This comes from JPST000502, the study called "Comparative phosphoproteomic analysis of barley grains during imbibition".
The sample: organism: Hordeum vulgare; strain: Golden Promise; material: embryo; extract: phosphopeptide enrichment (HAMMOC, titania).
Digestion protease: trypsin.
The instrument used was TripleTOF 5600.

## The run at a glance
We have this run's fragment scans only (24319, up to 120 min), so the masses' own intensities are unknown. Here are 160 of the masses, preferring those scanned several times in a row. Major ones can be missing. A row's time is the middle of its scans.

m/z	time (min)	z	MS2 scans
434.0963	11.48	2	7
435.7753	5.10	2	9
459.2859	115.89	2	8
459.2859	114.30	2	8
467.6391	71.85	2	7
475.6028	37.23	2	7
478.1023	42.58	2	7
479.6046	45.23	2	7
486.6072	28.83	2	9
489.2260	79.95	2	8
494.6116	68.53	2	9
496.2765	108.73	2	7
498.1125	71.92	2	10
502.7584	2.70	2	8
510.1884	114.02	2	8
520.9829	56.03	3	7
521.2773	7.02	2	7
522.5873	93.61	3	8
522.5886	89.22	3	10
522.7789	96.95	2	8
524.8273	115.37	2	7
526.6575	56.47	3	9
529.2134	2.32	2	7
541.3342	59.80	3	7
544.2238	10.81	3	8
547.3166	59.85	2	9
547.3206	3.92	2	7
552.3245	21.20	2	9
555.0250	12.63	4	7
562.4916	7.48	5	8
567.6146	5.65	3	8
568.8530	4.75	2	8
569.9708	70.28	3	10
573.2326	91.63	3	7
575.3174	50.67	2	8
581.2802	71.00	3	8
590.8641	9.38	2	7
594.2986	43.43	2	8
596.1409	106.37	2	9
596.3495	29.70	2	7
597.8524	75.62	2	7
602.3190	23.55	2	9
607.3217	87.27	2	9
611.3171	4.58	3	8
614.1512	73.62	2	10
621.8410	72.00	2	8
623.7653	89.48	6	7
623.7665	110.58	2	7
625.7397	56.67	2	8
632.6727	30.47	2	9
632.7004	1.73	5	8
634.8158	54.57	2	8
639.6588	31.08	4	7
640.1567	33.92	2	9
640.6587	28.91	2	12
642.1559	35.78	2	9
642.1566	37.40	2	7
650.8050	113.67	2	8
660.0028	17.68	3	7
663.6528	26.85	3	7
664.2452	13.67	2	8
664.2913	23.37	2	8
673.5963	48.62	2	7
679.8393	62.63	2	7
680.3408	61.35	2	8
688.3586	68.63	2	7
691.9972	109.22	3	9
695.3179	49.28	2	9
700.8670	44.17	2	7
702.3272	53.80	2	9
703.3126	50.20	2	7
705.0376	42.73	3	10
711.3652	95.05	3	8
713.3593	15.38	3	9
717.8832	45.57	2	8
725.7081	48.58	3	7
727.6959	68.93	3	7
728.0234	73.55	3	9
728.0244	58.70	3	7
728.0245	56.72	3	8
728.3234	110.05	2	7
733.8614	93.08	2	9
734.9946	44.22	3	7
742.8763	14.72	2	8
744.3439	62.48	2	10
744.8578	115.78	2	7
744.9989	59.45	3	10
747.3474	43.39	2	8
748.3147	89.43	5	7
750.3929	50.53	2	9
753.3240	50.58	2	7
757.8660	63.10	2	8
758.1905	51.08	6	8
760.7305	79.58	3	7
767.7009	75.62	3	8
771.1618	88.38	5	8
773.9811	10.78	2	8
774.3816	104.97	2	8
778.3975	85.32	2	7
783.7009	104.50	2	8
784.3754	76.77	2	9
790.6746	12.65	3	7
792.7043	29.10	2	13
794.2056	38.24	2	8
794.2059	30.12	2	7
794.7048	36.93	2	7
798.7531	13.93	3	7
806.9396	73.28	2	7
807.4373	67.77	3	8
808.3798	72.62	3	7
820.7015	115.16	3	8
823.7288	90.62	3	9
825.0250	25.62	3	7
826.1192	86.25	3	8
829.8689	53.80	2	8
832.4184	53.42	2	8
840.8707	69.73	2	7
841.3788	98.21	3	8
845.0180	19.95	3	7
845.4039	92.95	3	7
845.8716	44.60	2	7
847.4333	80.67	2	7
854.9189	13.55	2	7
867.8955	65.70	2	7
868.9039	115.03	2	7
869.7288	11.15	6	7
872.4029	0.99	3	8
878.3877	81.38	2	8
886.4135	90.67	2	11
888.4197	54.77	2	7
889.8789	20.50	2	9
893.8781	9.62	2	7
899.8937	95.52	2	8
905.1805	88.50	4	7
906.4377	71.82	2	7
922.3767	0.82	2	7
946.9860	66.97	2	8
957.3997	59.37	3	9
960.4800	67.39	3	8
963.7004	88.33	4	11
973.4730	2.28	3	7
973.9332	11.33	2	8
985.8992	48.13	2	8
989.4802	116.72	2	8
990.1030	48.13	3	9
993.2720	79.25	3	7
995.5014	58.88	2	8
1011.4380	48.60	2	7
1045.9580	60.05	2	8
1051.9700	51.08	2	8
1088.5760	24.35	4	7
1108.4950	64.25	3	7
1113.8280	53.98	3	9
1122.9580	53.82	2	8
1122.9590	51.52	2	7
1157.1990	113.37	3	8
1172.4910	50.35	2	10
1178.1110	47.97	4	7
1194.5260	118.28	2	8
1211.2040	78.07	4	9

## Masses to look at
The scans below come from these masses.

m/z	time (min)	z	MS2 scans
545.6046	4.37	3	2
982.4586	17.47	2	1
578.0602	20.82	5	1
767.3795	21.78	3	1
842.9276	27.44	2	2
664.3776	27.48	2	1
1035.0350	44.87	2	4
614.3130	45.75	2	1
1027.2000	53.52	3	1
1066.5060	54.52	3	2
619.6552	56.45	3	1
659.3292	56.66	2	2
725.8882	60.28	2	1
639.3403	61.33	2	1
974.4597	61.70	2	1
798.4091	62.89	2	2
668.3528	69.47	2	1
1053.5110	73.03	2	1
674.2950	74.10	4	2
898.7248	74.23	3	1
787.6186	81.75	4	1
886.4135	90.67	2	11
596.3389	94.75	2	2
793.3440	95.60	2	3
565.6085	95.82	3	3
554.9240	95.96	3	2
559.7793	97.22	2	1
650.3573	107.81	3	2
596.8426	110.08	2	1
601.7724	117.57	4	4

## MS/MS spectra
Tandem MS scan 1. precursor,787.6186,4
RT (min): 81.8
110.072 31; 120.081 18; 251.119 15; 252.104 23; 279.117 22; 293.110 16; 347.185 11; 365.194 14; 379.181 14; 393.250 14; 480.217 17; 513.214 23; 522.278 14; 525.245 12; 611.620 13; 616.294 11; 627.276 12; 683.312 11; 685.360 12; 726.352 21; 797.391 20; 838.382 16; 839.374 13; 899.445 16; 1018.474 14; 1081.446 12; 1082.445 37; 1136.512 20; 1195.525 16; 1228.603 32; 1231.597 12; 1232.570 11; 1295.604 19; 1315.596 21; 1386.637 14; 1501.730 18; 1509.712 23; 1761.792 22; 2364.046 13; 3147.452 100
Annotation:
* 110.072 = imm H
* 120.081 = imm F
* 347.185 = b3-H2O
* 365.194 = b3
* 393.250 = y3
* 480.217 = b4
* 525.245 = b9(2+)
* 611.620 = b16(3+)
* 616.294 = b11-H2O(2+)
* 683.312 = b19(3+)
* 685.360 = y5
* 726.352 = b6
* 797.391 = b7
* 899.445 = y7
* 1136.512 = b10
* 1228.603 = y11
* 1231.597 = b11-H2O
* 1232.570 = b11-NH3
* 1315.596 = y12
* 1386.637 = y13
* 1509.712 = b13
* 1761.792 = b15
* 2364.046 = b22
* 3147.452 = p
Putative IDs:
- HNIDFVAHDSLPYHDASGASNDVYEFVK, 99%

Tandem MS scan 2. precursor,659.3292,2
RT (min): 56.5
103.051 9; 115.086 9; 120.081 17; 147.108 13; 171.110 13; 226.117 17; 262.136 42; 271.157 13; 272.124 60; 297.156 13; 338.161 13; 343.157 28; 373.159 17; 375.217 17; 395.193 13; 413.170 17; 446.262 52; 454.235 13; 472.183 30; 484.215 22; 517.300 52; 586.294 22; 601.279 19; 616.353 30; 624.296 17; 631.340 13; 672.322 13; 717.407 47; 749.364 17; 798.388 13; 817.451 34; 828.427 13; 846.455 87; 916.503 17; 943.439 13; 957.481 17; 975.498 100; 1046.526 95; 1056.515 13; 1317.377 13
Annotation:
* 262.136 = y2
* 272.124 = b3
* 343.157 = b4
* 375.217 = y3
* 446.262 = y4
* 517.300 = y5
* 717.407 = y7
* 846.455 = y8
* 943.439 = b10
* 957.481 = y9-H2O
* 975.498 = y9
* 1046.526 = y10
* 1056.515 = b11
Putative IDs:
- GDVAEETVAALDK, 99%

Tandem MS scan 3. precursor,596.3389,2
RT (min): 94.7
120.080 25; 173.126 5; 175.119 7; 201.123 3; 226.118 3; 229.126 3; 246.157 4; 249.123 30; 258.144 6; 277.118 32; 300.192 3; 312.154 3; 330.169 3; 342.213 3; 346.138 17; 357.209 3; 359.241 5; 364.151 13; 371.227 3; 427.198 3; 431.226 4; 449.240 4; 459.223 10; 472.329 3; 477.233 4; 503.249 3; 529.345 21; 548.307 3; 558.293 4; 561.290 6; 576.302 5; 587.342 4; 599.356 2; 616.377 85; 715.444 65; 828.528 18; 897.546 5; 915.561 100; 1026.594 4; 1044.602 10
Annotation:
* 120.080 = imm F
* 175.119 = y1
* 201.123 = int(SL)
* 229.126 = y2-NH3
* 246.157 = y2
* 249.123 = a2
* 258.144 = int(SGL)
* 277.118 = b2
* 300.192 = int(SLV)
* 342.213 = y3-NH3
* 346.138 = b3-H2O
* 359.241 = y3
* 364.151 = b3
* 371.227 = int(SGLI)
* 449.240 = a4
* 459.223 = b4-H2O
* 477.233 = b4
* 529.345 = y5
* 548.307 = a5
* 558.293 = b5-H2O
* 576.302 = b5
* 599.356 = y6-NH3
* 616.377 = y6
* 715.444 = y7
* 828.528 = y8
* 897.546 = y9-H2O
* 915.561 = y9
* 1026.594 = y10-H2O
* 1044.602 = y10
Putative IDs:
- FESLVSGLIAR, 99%

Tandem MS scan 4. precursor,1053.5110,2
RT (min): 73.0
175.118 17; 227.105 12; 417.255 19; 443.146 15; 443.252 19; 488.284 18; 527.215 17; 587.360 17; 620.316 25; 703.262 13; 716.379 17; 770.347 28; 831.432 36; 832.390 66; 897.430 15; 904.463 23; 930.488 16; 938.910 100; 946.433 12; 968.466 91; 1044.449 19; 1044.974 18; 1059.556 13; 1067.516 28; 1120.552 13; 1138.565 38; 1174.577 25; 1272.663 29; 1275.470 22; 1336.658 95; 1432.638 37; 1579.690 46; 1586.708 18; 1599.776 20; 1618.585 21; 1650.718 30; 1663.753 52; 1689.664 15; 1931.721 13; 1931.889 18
Annotation:
* 175.118 = y1
* 443.252 = b4
* 620.316 = y5
* 770.347 = b7
* 832.390 = y15(2+)
* 897.430 = y7
* 904.463 = y8-CH4SO
* 946.433 = y17(2+)
* 968.466 = b9
* 1044.974 = p-NH3(2+)
* 1067.516 = y9
* 1120.552 = b11-H2O
* 1138.565 = b11
* 1272.663 = y12-CH4SO
* 1336.658 = y12
* 1599.776 = y15-CH4SO
* 1663.753 = y15
* 1931.889 = b18
Putative IDs:
- ITIDPDDPTAVANYAQVM[Oxidation]R, 99%

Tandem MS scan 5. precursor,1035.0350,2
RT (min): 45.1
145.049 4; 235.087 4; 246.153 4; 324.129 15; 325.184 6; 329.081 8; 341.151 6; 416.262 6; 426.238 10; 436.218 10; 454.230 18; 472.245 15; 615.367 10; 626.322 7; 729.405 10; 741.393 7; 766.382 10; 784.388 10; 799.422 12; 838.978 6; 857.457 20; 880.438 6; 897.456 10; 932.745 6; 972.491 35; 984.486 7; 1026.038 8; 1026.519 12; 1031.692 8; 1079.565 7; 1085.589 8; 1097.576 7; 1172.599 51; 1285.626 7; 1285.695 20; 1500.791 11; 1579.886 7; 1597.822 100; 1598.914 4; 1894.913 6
Annotation:
* 246.153 = y2
* 325.184 = b4-H2O
* 416.262 = y4
* 426.238 = int(PSQL)
* 454.230 = b5-H2O
* 472.245 = b5
* 615.367 = y6
* 729.405 = y7
* 766.382 = b8-H2O
* 784.388 = b8
* 799.422 = y15(2+)
* 857.457 = y8
* 880.438 = b9-NH3
* 897.456 = b9
* 972.491 = y9
* 984.486 = b10
* 1026.038 = p-H2O(2+)
* 1026.519 = p-NH3(2+)
* 1079.565 = b11-H2O
* 1085.589 = y10
* 1097.576 = b11
* 1172.599 = y11
* 1285.695 = y12
* 1500.791 = y14
* 1597.822 = y15
* 1894.913 = b19
Putative IDs:
- IGATEPSQLSIDQNAQGLAR, 99%

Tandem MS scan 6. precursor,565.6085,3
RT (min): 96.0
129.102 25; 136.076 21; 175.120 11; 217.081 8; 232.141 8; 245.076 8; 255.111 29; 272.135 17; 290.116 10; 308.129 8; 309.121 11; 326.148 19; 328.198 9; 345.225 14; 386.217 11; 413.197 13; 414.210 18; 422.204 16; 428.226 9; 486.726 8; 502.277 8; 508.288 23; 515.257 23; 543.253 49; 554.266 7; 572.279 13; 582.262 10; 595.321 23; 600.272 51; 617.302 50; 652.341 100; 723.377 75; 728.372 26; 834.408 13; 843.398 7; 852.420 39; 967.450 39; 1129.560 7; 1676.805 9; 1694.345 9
Annotation:
* 136.076 = imm Y
* 175.120 = y1
* 217.081 = int(DE-CO)
* 232.141 = y2
* 245.076 = int(DE)
* 255.111 = b2-NH3
* 272.135 = b2
* 326.148 = b3-NH3
* 328.198 = y3-NH3
* 345.225 = y3
* 386.217 = a4
* 413.197 = b8-H2O(2+)
* 414.210 = b4
* 422.204 = b8(2+)
* 428.226 = int(RAAE)
* 486.726 = b9(2+)
* 508.288 = y4
* 515.257 = a5
* 543.253 = b5
* 572.279 = a6
* 582.262 = b6-H2O
* 595.321 = y5
* 600.272 = b6
* 652.341 = y6
* 723.377 = y7
* 728.372 = b7
* 834.408 = y8-H2O
* 843.398 = b8
* 852.420 = y8
* 967.450 = y9
Putative IDs:
- DRAAEGKDEAGSYLGR, 99%

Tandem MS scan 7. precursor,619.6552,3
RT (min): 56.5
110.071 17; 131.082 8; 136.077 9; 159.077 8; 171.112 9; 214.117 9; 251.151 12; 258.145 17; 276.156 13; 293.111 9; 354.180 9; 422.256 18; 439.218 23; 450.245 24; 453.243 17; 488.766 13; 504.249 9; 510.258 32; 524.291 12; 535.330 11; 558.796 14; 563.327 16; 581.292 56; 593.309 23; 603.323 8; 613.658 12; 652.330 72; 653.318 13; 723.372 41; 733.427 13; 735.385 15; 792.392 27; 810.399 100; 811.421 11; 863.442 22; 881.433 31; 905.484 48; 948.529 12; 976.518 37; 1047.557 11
Annotation:
* 110.071 = imm H
* 131.082 = int(AS-CO)
* 136.077 = imm Y
* 159.077 = int(AS)
* 171.112 = b2
* 214.117 = int(AAA)
* 251.151 = int(HL)
* 258.145 = y2-H2O
* 276.156 = y2
* 293.111 = int(YE)
* 439.218 = y3
* 450.245 = b5
* 453.243 = b10(2+)
* 488.766 = b11(2+)
* 510.258 = y4
* 524.291 = b12(2+)
* 558.796 = b13-H2O(2+)
* 563.327 = b6
* 581.292 = y5
* 603.323 = b14(2+)
* 613.658 = p-H2O(3+)
* 652.330 = y6
* 723.372 = y7
* 733.427 = b8
* 792.392 = y8-H2O
* 810.399 = y8
* 863.442 = y9-H2O
* 881.433 = y9
* 905.484 = b10
* 948.529 = a11
* 976.518 = b11
* 1047.557 = b12
Putative IDs:
- LGAAHLGLGDAASAAAAYEK, 99%

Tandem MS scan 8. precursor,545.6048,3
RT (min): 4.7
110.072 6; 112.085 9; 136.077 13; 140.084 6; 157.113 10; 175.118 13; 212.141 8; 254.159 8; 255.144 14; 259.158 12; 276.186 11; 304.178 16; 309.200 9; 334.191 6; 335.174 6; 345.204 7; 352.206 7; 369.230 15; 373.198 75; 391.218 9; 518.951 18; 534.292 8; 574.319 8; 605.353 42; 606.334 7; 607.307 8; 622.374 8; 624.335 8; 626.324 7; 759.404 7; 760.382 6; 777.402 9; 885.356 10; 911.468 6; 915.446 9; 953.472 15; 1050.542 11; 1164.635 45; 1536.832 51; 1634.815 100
Annotation:
* 136.077 = imm Y
* 175.118 = y1
* 255.144 = y2-NH3
* 276.186 = a2
* 304.178 = b2
* 369.230 = y3
* 373.198 = b3-H3PO4
* 534.292 = y9(2+)
* 605.353 = y5-NH3
* 622.374 = y5
* 624.335 = b6-H3PO4
* 885.356 = b7
* 915.446 = b8-H3PO4
* 1050.542 = y9-NH3
* 1164.635 = y10
Putative IDs:
- RFS[Phospho]PPGYQPRPPR, 99%

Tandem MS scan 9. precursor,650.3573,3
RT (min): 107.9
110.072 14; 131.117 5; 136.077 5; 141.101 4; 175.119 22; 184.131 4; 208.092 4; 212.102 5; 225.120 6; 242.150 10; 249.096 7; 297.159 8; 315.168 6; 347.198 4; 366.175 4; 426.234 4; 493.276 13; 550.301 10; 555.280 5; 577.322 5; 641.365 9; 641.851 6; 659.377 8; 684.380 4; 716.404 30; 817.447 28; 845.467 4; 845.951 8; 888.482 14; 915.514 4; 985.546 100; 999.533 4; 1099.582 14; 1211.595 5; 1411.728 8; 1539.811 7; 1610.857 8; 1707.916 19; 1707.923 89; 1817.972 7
Annotation:
* 110.072 = imm H
* 175.119 = y1
* 225.120 = b2-NH3
* 242.150 = b2
* 297.159 = int(QPA)
* 426.234 = int(PAKE)
* 555.280 = int(PAKEE)
* 577.322 = y10(2+)
* 641.851 = y11(2+)
* 684.380 = y6-NH3
* 845.467 = y15-H2O(2+)
* 845.951 = y15-NH3(2+)
* 1411.728 = y12
* 1539.811 = y13
* 1610.857 = y14
* 1707.916 = y15
* 1817.972 = y16-H2O
Putative IDs:
- IQPAKEEHTTLGEALRR, 90%

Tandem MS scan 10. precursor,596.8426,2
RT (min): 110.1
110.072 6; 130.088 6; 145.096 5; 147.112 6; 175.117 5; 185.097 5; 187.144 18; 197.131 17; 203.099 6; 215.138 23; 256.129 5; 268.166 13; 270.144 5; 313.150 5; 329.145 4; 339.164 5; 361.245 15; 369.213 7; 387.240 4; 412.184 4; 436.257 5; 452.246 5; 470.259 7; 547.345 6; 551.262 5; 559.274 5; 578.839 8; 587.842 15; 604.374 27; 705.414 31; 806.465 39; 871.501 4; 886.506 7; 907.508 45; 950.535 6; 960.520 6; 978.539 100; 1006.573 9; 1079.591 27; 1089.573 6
Annotation:
* 130.088 = y1-NH3
* 147.112 = y1
* 187.144 = a2
* 197.131 = b2-H2O
* 215.138 = b2
* 268.166 = b3-H2O
* 361.245 = y3
* 369.213 = b4-H2O
* 470.259 = b5-H2O
* 547.345 = y5
* 587.842 = p-H2O(2+)
* 604.374 = y6
* 705.414 = y7
* 806.465 = y8
* 907.508 = y9
* 978.539 = y10
* 1079.591 = y11
Putative IDs:
- ITATTTGSVTLK, 99%

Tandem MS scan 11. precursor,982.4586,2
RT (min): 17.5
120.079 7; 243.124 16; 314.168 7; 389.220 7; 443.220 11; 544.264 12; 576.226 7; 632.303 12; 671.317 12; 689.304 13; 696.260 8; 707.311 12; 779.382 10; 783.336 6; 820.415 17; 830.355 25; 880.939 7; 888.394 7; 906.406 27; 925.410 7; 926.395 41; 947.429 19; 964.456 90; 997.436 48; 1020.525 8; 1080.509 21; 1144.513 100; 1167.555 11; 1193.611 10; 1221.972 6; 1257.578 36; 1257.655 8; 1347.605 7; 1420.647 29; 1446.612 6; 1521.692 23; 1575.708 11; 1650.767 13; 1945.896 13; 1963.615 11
Annotation:
* 120.079 = imm F
* 314.168 = b3
* 389.220 = y3
* 443.220 = b4
* 544.264 = b5
* 632.303 = y5
* 689.304 = b6-H2O
* 707.311 = b6
* 779.382 = y6
* 820.415 = b7
* 926.395 = y7
* 997.436 = y8
* 1080.509 = y9-CH4SO
* 1144.513 = y9
* 1167.555 = b10-H2O
* 1257.578 = y10
* 1420.647 = y11
* 1521.692 = y12
* 1575.708 = b13
* 1650.767 = y13
Putative IDs:
- EALETYIFAM[Oxidation]FNENQK, 99%

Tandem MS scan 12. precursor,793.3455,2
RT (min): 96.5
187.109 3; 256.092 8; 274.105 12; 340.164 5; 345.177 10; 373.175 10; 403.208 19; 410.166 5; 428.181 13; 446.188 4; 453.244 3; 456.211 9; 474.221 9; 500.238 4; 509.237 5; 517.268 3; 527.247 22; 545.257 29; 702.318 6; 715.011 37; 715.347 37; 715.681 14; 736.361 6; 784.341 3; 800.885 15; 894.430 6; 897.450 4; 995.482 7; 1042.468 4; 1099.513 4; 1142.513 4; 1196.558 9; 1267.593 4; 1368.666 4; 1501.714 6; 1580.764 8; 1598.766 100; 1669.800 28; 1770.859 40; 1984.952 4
Annotation:
* 187.109 = y2-NH3
* 736.361 = y7
* 784.341 = p-H2O(2+)
* 894.430 = y9
* 995.482 = y10
* 1142.513 = y11
Putative IDs:
- EADQM[Oxidation]TGTGFNDVGK, 90%

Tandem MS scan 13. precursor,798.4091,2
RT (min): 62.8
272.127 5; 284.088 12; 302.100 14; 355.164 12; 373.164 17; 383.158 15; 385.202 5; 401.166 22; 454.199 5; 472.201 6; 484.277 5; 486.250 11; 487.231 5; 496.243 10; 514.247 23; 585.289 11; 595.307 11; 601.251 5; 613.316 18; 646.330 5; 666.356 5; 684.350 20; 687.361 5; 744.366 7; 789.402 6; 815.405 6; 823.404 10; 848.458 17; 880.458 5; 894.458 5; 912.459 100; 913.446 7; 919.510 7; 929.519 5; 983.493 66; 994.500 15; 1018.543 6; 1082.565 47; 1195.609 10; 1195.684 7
Annotation:
* 284.088 = b3-H2O
* 302.100 = b3
* 383.158 = b4-H2O
* 401.166 = b4
* 486.250 = a5
* 487.231 = y4
* 496.243 = b5-H2O
* 514.247 = b5
* 595.307 = b6-H2O
* 613.316 = b6
* 684.350 = b7
* 744.366 = y7
* 789.402 = p-H2O(2+)
* 815.405 = y8
* 848.458 = y9-CH4SO
* 894.458 = y9-H2O
* 912.459 = y9
* 983.493 = y10
* 1082.565 = y11
Putative IDs:
- EGDVIVAPAGSIM[Oxidation]HLA, 95%

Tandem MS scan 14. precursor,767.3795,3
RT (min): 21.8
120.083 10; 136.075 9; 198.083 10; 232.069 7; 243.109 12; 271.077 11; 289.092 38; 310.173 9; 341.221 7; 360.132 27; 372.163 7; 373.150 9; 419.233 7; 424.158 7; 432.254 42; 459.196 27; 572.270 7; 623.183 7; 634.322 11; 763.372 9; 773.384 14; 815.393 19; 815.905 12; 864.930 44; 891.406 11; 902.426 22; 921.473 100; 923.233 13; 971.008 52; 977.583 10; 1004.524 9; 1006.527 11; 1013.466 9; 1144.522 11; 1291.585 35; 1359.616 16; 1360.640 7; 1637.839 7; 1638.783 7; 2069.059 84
Annotation:
* 289.092 = b3
* 360.132 = b4
* 432.254 = y4
* 459.196 = b5
* 634.322 = y6
* 763.372 = y7
* 815.393 = y14(2+)
* 864.930 = y15(2+)
* 891.406 = y8
* 921.473 = y16(2+)
* 971.008 = y17(2+)
* 1006.527 = y18(2+)
* 1359.616 = y12
* 2069.059 = y19
Putative IDs:
- AC[Carbamidomethyl]GAVIVNRPEELQESDVGTR, 99%

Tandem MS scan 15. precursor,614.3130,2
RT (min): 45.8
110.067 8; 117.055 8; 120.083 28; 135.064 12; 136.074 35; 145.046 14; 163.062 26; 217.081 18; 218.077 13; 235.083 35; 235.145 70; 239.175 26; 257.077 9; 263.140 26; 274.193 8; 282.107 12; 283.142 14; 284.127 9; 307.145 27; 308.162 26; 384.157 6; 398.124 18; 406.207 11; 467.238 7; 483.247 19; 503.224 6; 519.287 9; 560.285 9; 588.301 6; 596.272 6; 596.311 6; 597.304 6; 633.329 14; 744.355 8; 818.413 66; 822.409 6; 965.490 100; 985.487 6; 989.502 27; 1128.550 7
Annotation:
* 120.083 = imm F
* 136.074 = imm Y
* 235.145 = a2
* 263.140 = b2
* 307.145 = y2
* 406.207 = y3
* 467.238 = b4
* 483.247 = y8(2+)
* 519.287 = y4
* 633.329 = y5
* 818.413 = y7
* 822.409 = b7
* 965.490 = y8
* 1128.550 = y9
Putative IDs:
- VYFGQNLVC[Carbamidomethyl]K, 99%

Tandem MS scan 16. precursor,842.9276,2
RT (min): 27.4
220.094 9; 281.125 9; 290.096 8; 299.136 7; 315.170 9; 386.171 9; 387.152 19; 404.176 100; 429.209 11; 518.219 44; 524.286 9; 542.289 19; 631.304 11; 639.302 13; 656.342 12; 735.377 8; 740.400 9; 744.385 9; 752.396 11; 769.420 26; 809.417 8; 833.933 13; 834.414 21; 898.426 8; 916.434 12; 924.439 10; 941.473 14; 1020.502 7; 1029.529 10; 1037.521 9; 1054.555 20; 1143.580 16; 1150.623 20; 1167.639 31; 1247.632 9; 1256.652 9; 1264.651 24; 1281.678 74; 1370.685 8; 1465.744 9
Annotation:
* 220.094 = y2
* 281.125 = int(NPS-H2O)
* 290.096 = y3-NH3
* 299.136 = int(NPS)
* 315.170 = b3
* 386.171 = y4-H2O
* 387.152 = y4-NH3
* 404.176 = y4
* 429.209 = b4
* 518.219 = y5
* 524.286 = b5-H2O
* 542.289 = b5
* 631.304 = y6
* 639.302 = b6-NH3
* 656.342 = b6
* 744.385 = y7
* 752.396 = b7-NH3
* 769.420 = b7
* 809.417 = b8-NH3
* 833.933 = p-H2O(2+)
* 834.414 = p-NH3(2+)
* 898.426 = y9-H2O
* 916.434 = y9
* 924.439 = b9-NH3
* 941.473 = b9
* 1029.529 = y10
* 1037.521 = b10-NH3
* 1054.555 = b10
* 1143.580 = y11
* 1150.623 = b11-NH3
* 1167.639 = b11
* 1256.652 = y12
* 1264.651 = b12-NH3
* 1281.678 = b12
* 1370.685 = y13
* 1465.744 = b14
Putative IDs:
- NSLNLNLGDILNPSNS, 99%

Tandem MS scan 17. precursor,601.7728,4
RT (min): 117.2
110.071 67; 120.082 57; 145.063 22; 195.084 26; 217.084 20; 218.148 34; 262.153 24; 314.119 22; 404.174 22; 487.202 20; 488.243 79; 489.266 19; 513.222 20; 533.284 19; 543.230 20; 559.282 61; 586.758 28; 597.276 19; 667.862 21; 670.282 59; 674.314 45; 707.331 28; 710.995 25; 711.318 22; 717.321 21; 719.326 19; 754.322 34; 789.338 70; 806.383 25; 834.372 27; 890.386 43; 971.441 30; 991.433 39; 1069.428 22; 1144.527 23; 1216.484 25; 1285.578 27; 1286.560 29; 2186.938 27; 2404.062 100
Annotation:
* 110.071 = imm H
* 120.082 = imm F
* 195.084 = b2
* 217.084 = int(TD)
* 262.153 = y2
* 404.174 = b8(2+)
* 488.243 = y4
* 513.222 = b10(2+)
* 559.282 = y5
* 586.758 = b11(2+)
* 597.276 = p-H2O(4+)
* 670.282 = b7
* 674.314 = y6
* 707.331 = b13(2+)
* 789.338 = y7
* 890.386 = y8
* 971.441 = y17-NH3(2+)
* 991.433 = y9
* 1285.578 = b12
Putative IDs:
- HGHGGSHHAFFLQTTDDAPESR, 99%

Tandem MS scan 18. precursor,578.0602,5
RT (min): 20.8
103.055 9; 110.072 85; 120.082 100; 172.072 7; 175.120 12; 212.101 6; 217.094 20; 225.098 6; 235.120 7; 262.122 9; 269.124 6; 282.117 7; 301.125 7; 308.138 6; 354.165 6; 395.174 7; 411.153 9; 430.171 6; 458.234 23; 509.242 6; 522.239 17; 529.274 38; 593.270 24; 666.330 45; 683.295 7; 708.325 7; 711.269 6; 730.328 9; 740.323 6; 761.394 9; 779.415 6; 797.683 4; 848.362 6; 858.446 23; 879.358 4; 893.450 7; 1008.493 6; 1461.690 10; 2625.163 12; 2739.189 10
Annotation:
* 110.072 = imm H
* 120.082 = imm F
* 175.120 = y1
* 217.094 = y3-H2O(2+)
* 225.098 = int(SH)
* 262.122 = b2
* 282.117 = int(SHG)
* 308.138 = b5-H2O(2+)
* 430.171 = int(HEY)
* 458.234 = y4-CH4SO
* 522.239 = y4
* 529.274 = y5-CH4SO
* 593.270 = y5
* 666.330 = y6-CH4SO
* 708.325 = y12(2+)
* 730.328 = y6
* 779.415 = y7-CH4SO
* 797.683 = y20(3+)
* 2625.163 = y22
* 2739.189 = y23
Putative IDs:
- FNFSHGSHEYHQETLDNLHAAM[Oxidation]ER, 90%

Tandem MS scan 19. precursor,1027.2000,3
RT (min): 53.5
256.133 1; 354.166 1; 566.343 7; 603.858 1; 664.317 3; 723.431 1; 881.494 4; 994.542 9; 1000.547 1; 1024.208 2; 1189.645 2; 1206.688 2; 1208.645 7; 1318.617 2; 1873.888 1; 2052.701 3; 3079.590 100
Annotation:
* 566.343 = b6-H3PO4
* 603.858 = y13(2+)
* 664.317 = b6
* 723.431 = y16(2+)
* 881.494 = y20(2+)
* 994.542 = p-H3PO4(3+)
* 1208.645 = y28(2+)
* 1318.617 = b14
* 1873.888 = b21
* 3079.590 = p
Putative IDs:
- LGLRGS[Phospho]PSAAAAADASASPAAPAAAAGGLGRPLR, 60%

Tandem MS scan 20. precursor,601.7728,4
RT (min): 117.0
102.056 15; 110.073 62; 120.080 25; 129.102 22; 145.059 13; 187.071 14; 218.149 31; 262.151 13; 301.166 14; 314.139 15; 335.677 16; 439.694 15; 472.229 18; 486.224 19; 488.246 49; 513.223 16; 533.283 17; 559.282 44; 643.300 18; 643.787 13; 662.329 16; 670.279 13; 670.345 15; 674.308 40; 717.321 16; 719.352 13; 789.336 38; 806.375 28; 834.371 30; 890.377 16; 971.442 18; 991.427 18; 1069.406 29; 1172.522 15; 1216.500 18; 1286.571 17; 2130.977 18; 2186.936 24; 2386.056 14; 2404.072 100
Same precursor as scan 17 and at about the same time. Shared peaks include scan 17's b10(2+), y2, y4, y5, y6, y7, y8 and y9.
Annotation:
* 102.056 = imm E
* 110.073 = imm H
* 120.080 = imm F
* 145.059 = int(GS)
* 187.071 = int(DA)
* 262.151 = y2
* 314.139 = b3-H2O
* 439.694 = b9(2+)
* 488.246 = y4
* 513.223 = b10(2+)
* 559.282 = y5
* 643.300 = b12(2+)
* 670.279 = b7
* 674.308 = y6
* 789.336 = y7
* 890.377 = y8
* 971.442 = y17-NH3(2+)
* 991.427 = y9
* 1172.522 = b11
* 2404.072 = p
Putative IDs:
- HGHGGSHHAFFLQTTDDAPESR, 99%

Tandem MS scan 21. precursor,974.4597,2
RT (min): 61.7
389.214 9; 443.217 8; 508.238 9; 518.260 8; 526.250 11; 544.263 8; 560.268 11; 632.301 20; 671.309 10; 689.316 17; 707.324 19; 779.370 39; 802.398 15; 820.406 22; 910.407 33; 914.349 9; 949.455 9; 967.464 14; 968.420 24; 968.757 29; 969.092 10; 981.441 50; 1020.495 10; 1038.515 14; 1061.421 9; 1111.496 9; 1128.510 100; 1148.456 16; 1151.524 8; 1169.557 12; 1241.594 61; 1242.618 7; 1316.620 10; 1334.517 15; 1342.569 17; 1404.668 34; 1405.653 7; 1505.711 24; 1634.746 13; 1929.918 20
Compared with scan 11, this peptide measures about 16.00 Da lighter. Recurring here: that scan's b4, b5, b6, b7, y3, y5 and y6. Moved by the same mass: that scan's y7 to 910.407, y8 to 981.441, y9 to 1128.510, y10 to 1241.594, y11 to 1404.668.
Annotation:
* 389.214 = y3
* 443.217 = b4
* 518.260 = y4
* 526.250 = b5-H2O
* 544.263 = b5
* 632.301 = y5
* 689.316 = b6-H2O
* 707.324 = b6
* 779.370 = y6
* 802.398 = b7-H2O
* 820.406 = b7
* 910.407 = y7
* 949.455 = b8-H2O
* 967.464 = b8
* 981.441 = y8
* 1020.495 = b9-H2O
* 1038.515 = b9
* 1111.496 = y9-NH3
* 1128.510 = y9
* 1151.524 = b10-H2O
* 1169.557 = b10
* 1241.594 = y10
* 1316.620 = b11
* 1404.668 = y11
* 1505.711 = y12
* 1634.746 = y13
Putative IDs:
- EALETYIFAMFNENQK, 99%

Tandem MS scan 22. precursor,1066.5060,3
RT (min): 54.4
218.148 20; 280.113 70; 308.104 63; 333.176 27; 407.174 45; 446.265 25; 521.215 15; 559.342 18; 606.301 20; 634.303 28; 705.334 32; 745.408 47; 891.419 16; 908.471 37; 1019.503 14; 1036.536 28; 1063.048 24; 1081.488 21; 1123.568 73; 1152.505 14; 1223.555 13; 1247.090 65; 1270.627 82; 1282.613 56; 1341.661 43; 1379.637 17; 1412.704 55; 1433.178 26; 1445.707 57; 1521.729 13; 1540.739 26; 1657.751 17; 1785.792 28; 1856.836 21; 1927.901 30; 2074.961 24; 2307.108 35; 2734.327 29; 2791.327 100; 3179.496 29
Annotation:
* 218.148 = y2
* 280.113 = a2
* 308.104 = b2
* 333.176 = y3
* 407.174 = b3
* 446.265 = y4
* 521.215 = b5
* 559.342 = y5
* 634.303 = b6
* 705.334 = b7
* 745.408 = y7
* 891.419 = b8
* 908.471 = y8
* 1019.503 = y9-NH3
* 1036.536 = y9
* 1081.488 = b20(2+)
* 1123.568 = y10
* 1247.090 = y22(2+)
* 1270.627 = y11
* 1282.613 = y23(2+)
* 1341.661 = y12
* 1412.704 = y13
* 1433.178 = b26(2+)
* 1445.707 = y27(2+)
* 1540.739 = y14
* 1657.751 = b15
* 1785.792 = b16
* 1856.836 = b17
* 1927.901 = b18
* 2074.961 = b19
* 2307.108 = y21
* 2734.327 = y25
* 2791.327 = y26
Putative IDs:
- C[Carbamidomethyl]FVGGLAWATDDHNLQAAFSQYGEILDAK, 99%

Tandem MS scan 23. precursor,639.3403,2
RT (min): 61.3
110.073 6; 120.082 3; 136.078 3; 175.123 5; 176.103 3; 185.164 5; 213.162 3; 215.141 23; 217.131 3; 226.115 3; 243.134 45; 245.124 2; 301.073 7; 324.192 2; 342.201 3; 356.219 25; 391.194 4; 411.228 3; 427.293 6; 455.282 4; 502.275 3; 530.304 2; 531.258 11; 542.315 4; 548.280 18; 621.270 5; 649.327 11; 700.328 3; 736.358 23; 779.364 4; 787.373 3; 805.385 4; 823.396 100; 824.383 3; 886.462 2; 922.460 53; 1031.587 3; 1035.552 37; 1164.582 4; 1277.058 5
Annotation:
* 120.082 = imm F
* 215.141 = a2
* 243.134 = b2
* 324.192 = int(ELV-H2O)
* 342.201 = int(ELV)
* 356.219 = b3
* 427.293 = a4
* 455.282 = b4
* 531.258 = y4-NH3
* 542.315 = b5
* 548.280 = y4
* 649.327 = y5
* 736.358 = y6
* 805.385 = y7-H2O
* 823.396 = y7
* 922.460 = y8
* 1035.552 = y9
* 1164.582 = y10
Putative IDs:
- LELVSSTPFER, 99%

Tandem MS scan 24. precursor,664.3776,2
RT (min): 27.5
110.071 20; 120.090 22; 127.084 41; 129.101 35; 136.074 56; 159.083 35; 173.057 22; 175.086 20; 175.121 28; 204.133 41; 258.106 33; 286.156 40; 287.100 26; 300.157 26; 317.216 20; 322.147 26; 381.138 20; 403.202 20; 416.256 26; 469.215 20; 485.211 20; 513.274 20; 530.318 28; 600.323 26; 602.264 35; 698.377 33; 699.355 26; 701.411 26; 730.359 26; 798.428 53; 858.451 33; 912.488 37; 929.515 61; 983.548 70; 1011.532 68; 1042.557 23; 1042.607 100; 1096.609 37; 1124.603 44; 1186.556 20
Annotation:
* 129.101 = y1-H2O
* 204.133 = y2
* 286.156 = b2
* 317.216 = y3
* 798.428 = b7
* 912.488 = y9-NH3
* 929.515 = y9
* 1011.532 = b9
* 1042.607 = y10
* 1124.603 = b10
Putative IDs:
- VWLAGRN[Deamidated]NVIGK, 75%

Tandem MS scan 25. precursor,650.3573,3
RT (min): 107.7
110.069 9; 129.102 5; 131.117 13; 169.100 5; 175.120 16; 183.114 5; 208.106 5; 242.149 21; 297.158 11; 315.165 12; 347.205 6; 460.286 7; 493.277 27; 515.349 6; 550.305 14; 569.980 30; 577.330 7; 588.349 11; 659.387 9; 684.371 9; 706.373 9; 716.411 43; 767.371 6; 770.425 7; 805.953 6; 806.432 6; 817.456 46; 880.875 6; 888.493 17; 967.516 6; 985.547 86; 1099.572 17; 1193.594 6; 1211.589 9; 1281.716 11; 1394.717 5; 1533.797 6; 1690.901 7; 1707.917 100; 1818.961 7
The same precursor as scan 9 and at about the same time. The peaks in common include scan 9's b2, y1, y10(2+) and y15.
Annotation:
* 110.069 = imm H
* 175.120 = y1
* 242.149 = b2
* 297.158 = int(QPA)
* 515.349 = y4
* 569.980 = y15(3+)
* 577.330 = y10(2+)
* 684.371 = y6-NH3
* 706.373 = y12(2+)
* 770.425 = y13(2+)
* 805.953 = y14(2+)
* 1394.717 = y12-NH3
* 1690.901 = y15-NH3
* 1707.917 = y15
* 1818.961 = y16-NH3
Putative IDs:
- IQPAKEEHTTLGEALRR, 90%

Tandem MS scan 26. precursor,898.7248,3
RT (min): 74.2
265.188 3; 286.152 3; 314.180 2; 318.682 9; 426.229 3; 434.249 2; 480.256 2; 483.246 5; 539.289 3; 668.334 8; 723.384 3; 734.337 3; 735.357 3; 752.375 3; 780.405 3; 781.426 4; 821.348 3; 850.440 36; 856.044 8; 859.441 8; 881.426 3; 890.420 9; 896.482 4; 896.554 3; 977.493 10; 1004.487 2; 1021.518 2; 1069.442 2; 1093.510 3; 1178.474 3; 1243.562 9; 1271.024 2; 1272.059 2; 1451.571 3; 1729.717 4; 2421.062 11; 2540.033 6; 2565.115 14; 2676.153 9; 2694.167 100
Annotation:
* 286.152 = b2
* 318.682 = y5(2+)
* 483.246 = y8(2+)
* 539.289 = b5
* 668.334 = b6
* 781.426 = b7
* 850.440 = y7
* 1069.442 = y15-H2O(2+)
* 1243.562 = y10
* 1451.571 = b10
* 1729.717 = b12
* 2565.115 = y19
Putative IDs:
- ERGPVEIC[Glutathione]FDYDDVDAAYRR, 40%

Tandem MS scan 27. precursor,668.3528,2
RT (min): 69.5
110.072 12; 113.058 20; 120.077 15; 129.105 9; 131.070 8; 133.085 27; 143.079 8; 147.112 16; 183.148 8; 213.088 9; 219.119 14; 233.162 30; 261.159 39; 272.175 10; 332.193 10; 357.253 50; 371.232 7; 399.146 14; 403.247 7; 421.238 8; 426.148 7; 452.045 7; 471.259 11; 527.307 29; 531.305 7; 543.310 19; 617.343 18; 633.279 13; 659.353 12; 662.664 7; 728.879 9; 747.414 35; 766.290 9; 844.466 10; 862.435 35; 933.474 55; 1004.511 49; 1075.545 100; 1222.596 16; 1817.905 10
Annotation:
* 147.112 = y1
* 233.162 = a2
* 261.159 = b2
* 332.193 = b3
* 357.253 = y3
* 543.310 = y5
* 659.353 = p-H2O(2+)
* 747.414 = y7
* 862.435 = y8
* 933.474 = y9
* 1004.511 = y10
* 1075.545 = y11
* 1222.596 = y12
Putative IDs:
- IFAAADGFGEPLK, 99%

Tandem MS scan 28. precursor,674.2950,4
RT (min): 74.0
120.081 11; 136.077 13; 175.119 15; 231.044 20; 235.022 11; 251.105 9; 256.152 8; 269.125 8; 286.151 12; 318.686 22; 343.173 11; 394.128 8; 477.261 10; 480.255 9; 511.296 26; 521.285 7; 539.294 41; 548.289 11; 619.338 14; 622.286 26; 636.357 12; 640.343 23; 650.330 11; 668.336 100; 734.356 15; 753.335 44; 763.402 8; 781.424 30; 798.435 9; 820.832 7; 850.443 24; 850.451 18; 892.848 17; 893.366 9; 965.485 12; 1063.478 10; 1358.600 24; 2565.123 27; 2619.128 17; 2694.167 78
Annotation:
* 120.081 = imm F
* 136.077 = imm Y
* 175.119 = y1
* 269.125 = b2-NH3
* 286.151 = b2
* 318.686 = y5(2+)
* 343.173 = b3
* 394.128 = int(DYD)
* 477.261 = y3-NH3
* 511.296 = a5
* 521.285 = b5-H2O
* 539.294 = b5
* 548.289 = y4-NH3
* 619.338 = y5-NH3
* 622.286 = y10(2+)
* 636.357 = y5
* 640.343 = a6
* 650.330 = b6-H2O
* 668.336 = b6
* 734.356 = y6-NH3
* 753.335 = y12(2+)
* 763.402 = b7-H2O
* 781.424 = b7
* 850.451 = y7
* 965.485 = y8
* 1063.478 = y9-NH3
* 1358.600 = y11
* 2565.123 = y19
* 2694.167 = p
Putative IDs:
- ERGPVEIC[Glutathione]FDYDDVDAAYRR, 90%

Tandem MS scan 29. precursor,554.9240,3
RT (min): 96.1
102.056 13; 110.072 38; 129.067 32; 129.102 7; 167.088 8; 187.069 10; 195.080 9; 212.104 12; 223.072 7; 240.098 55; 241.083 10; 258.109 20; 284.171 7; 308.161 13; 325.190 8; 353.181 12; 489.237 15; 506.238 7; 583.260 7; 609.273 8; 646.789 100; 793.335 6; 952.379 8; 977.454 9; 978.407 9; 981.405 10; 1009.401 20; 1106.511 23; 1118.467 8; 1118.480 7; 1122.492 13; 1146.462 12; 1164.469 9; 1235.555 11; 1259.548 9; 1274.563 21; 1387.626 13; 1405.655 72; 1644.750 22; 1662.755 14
Annotation:
* 102.056 = a1
* 110.072 = imm H
* 129.102 = y1-H2O
* 240.098 = b2-H2O
* 241.083 = b2-NH3
* 258.109 = b2
* 284.171 = y2
* 353.181 = b3-H2O
* 489.237 = y8(2+)
* 506.238 = int(EGYR)
* 583.260 = y5-H2O
* 609.273 = y10-H2O(2+)
* 646.789 = y11(2+)
* 977.454 = y8
* 1106.511 = y9
* 1235.555 = y10
* 1274.563 = y11-H2O
* 1387.626 = y12-H2O
* 1405.655 = y12
* 1662.755 = p
Putative IDs:
- EQLGEEGYREMGHK, 90%

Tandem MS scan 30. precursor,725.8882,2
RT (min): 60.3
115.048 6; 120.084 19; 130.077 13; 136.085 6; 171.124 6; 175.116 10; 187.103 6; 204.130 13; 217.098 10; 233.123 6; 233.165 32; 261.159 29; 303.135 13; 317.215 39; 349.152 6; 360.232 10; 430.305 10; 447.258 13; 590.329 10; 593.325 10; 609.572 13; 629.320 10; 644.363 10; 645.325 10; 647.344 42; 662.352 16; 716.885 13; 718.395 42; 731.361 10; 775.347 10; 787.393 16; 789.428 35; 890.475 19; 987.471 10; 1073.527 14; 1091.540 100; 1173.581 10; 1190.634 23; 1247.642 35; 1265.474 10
Annotation:
* 204.130 = y2
* 233.165 = a2
* 261.159 = b2
* 317.215 = y3
* 360.232 = b3
* 430.305 = y4
* 447.258 = b4
* 590.329 = y5
* 645.325 = b6-NH3
* 647.344 = y6
* 662.352 = b6
* 716.885 = p-H2O(2+)
* 718.395 = y7
* 787.393 = b8-NH3
* 789.428 = y8
* 890.475 = y9
* 1073.527 = y11-H2O
* 1091.540 = y11
* 1173.581 = y12-NH3
* 1190.634 = y12
* 1247.642 = b12
Putative IDs:
- FLVSNTAAGC[Carbamidomethyl]IIGK, 99%

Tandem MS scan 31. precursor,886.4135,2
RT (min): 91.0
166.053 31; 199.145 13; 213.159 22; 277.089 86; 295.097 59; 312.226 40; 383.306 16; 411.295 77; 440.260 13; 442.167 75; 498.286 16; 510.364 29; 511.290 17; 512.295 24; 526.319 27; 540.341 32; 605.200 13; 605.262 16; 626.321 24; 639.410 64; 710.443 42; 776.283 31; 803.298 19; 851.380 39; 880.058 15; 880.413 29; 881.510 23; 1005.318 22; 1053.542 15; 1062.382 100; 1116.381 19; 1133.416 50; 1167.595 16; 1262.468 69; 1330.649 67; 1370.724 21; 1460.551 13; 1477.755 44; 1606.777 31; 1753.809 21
Annotation:
* 166.053 = y1
* 199.145 = int(VV)
* 213.159 = b2
* 277.089 = y2-H2O
* 295.097 = y2
* 312.226 = b3
* 411.295 = b4
* 442.167 = y3
* 510.364 = b5
* 639.410 = b6
* 710.443 = b7
* 776.283 = y6
* 881.510 = b9
* 1053.542 = b11
* 1062.382 = y9
* 1116.381 = y10-NH3
* 1133.416 = y10
* 1167.595 = b12
* 1262.468 = y11
* 1330.649 = b13
* 1477.755 = b14
* 1606.777 = b15
Putative IDs:
- IVVVVEAGNDGNYFEM[Oxidation], 99%

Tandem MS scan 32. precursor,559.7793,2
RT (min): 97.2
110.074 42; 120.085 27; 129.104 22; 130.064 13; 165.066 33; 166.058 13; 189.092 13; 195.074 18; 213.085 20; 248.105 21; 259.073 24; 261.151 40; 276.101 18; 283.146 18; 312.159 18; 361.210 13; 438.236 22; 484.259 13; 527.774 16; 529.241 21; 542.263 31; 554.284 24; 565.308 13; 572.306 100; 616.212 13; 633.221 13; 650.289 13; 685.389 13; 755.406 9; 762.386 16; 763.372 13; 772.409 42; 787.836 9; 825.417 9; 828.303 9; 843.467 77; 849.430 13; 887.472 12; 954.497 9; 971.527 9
Annotation:
* 129.104 = y1-H2O
* 248.105 = a2
* 259.073 = b2-NH3
* 261.151 = y2
* 276.101 = b2
* 529.241 = b5-H2O
* 554.284 = y5-H2O
* 572.306 = y5
* 685.389 = y6
* 755.406 = y7-NH3
* 772.409 = y7
* 843.467 = y8
* 954.497 = y9-NH3
* 971.527 = y9
Putative IDs:
- M[Oxidation]QASLPDVNK, 99%

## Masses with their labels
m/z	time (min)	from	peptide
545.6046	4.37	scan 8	RFS[Phospho]PPGYQPRPPR
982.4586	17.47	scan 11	EALETYIFAM[Oxidation]FNENQK
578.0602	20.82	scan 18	FNFSHGSHEYHQETLDNLHAAM[Oxidation]ER
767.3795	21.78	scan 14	AC[Carbamidomethyl]GAVIVNRPEELQESDVGTR
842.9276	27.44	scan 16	NSLNLNLGDILNPSNS
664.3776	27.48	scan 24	VWLAGRN[Deamidated]NVIGK (uncertain)
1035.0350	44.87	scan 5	IGATEPSQLSIDQNAQGLAR
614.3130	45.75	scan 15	VYFGQNLVC[Carbamidomethyl]K
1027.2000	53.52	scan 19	LGLRGS[Phospho]PSAAAAADASASPAAPAAAAGGLGRPLR (uncertain)
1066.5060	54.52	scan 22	C[Carbamidomethyl]FVGGLAWATDDHNLQAAFSQYGEILDAK
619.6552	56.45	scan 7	LGAAHLGLGDAASAAAAYEK
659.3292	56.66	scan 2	GDVAEETVAALDK
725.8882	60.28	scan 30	FLVSNTAAGC[Carbamidomethyl]IIGK
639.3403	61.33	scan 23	LELVSSTPFER
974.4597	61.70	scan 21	EALETYIFAMFNENQK
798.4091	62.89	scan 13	EGDVIVAPAGSIM[Oxidation]HLA
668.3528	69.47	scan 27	IFAAADGFGEPLK
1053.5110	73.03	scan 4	ITIDPDDPTAVANYAQVM[Oxidation]R
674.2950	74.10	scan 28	ERGPVEIC[Glutathione]FDYDDVDAAYRR
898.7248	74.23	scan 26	ERGPVEIC[Glutathione]FDYDDVDAAYRR (only a guess)
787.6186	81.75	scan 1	HNIDFVAHDSLPYHDASGASNDVYEFVK
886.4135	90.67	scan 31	IVVVVEAGNDGNYFEM[Oxidation]
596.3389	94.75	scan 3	FESLVSGLIAR
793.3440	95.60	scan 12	EADQM[Oxidation]TGTGFNDVGK
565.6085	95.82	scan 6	DRAAEGKDEAGSYLGR
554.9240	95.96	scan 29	EQLGEEGYREMGHK
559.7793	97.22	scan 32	M[Oxidation]QASLPDVNK
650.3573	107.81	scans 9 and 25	IQPAKEEHTTLGEALRR
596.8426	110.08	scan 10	ITATTTGSVTLK
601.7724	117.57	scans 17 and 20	HGHGGSHHAFFLQTTDDAPESR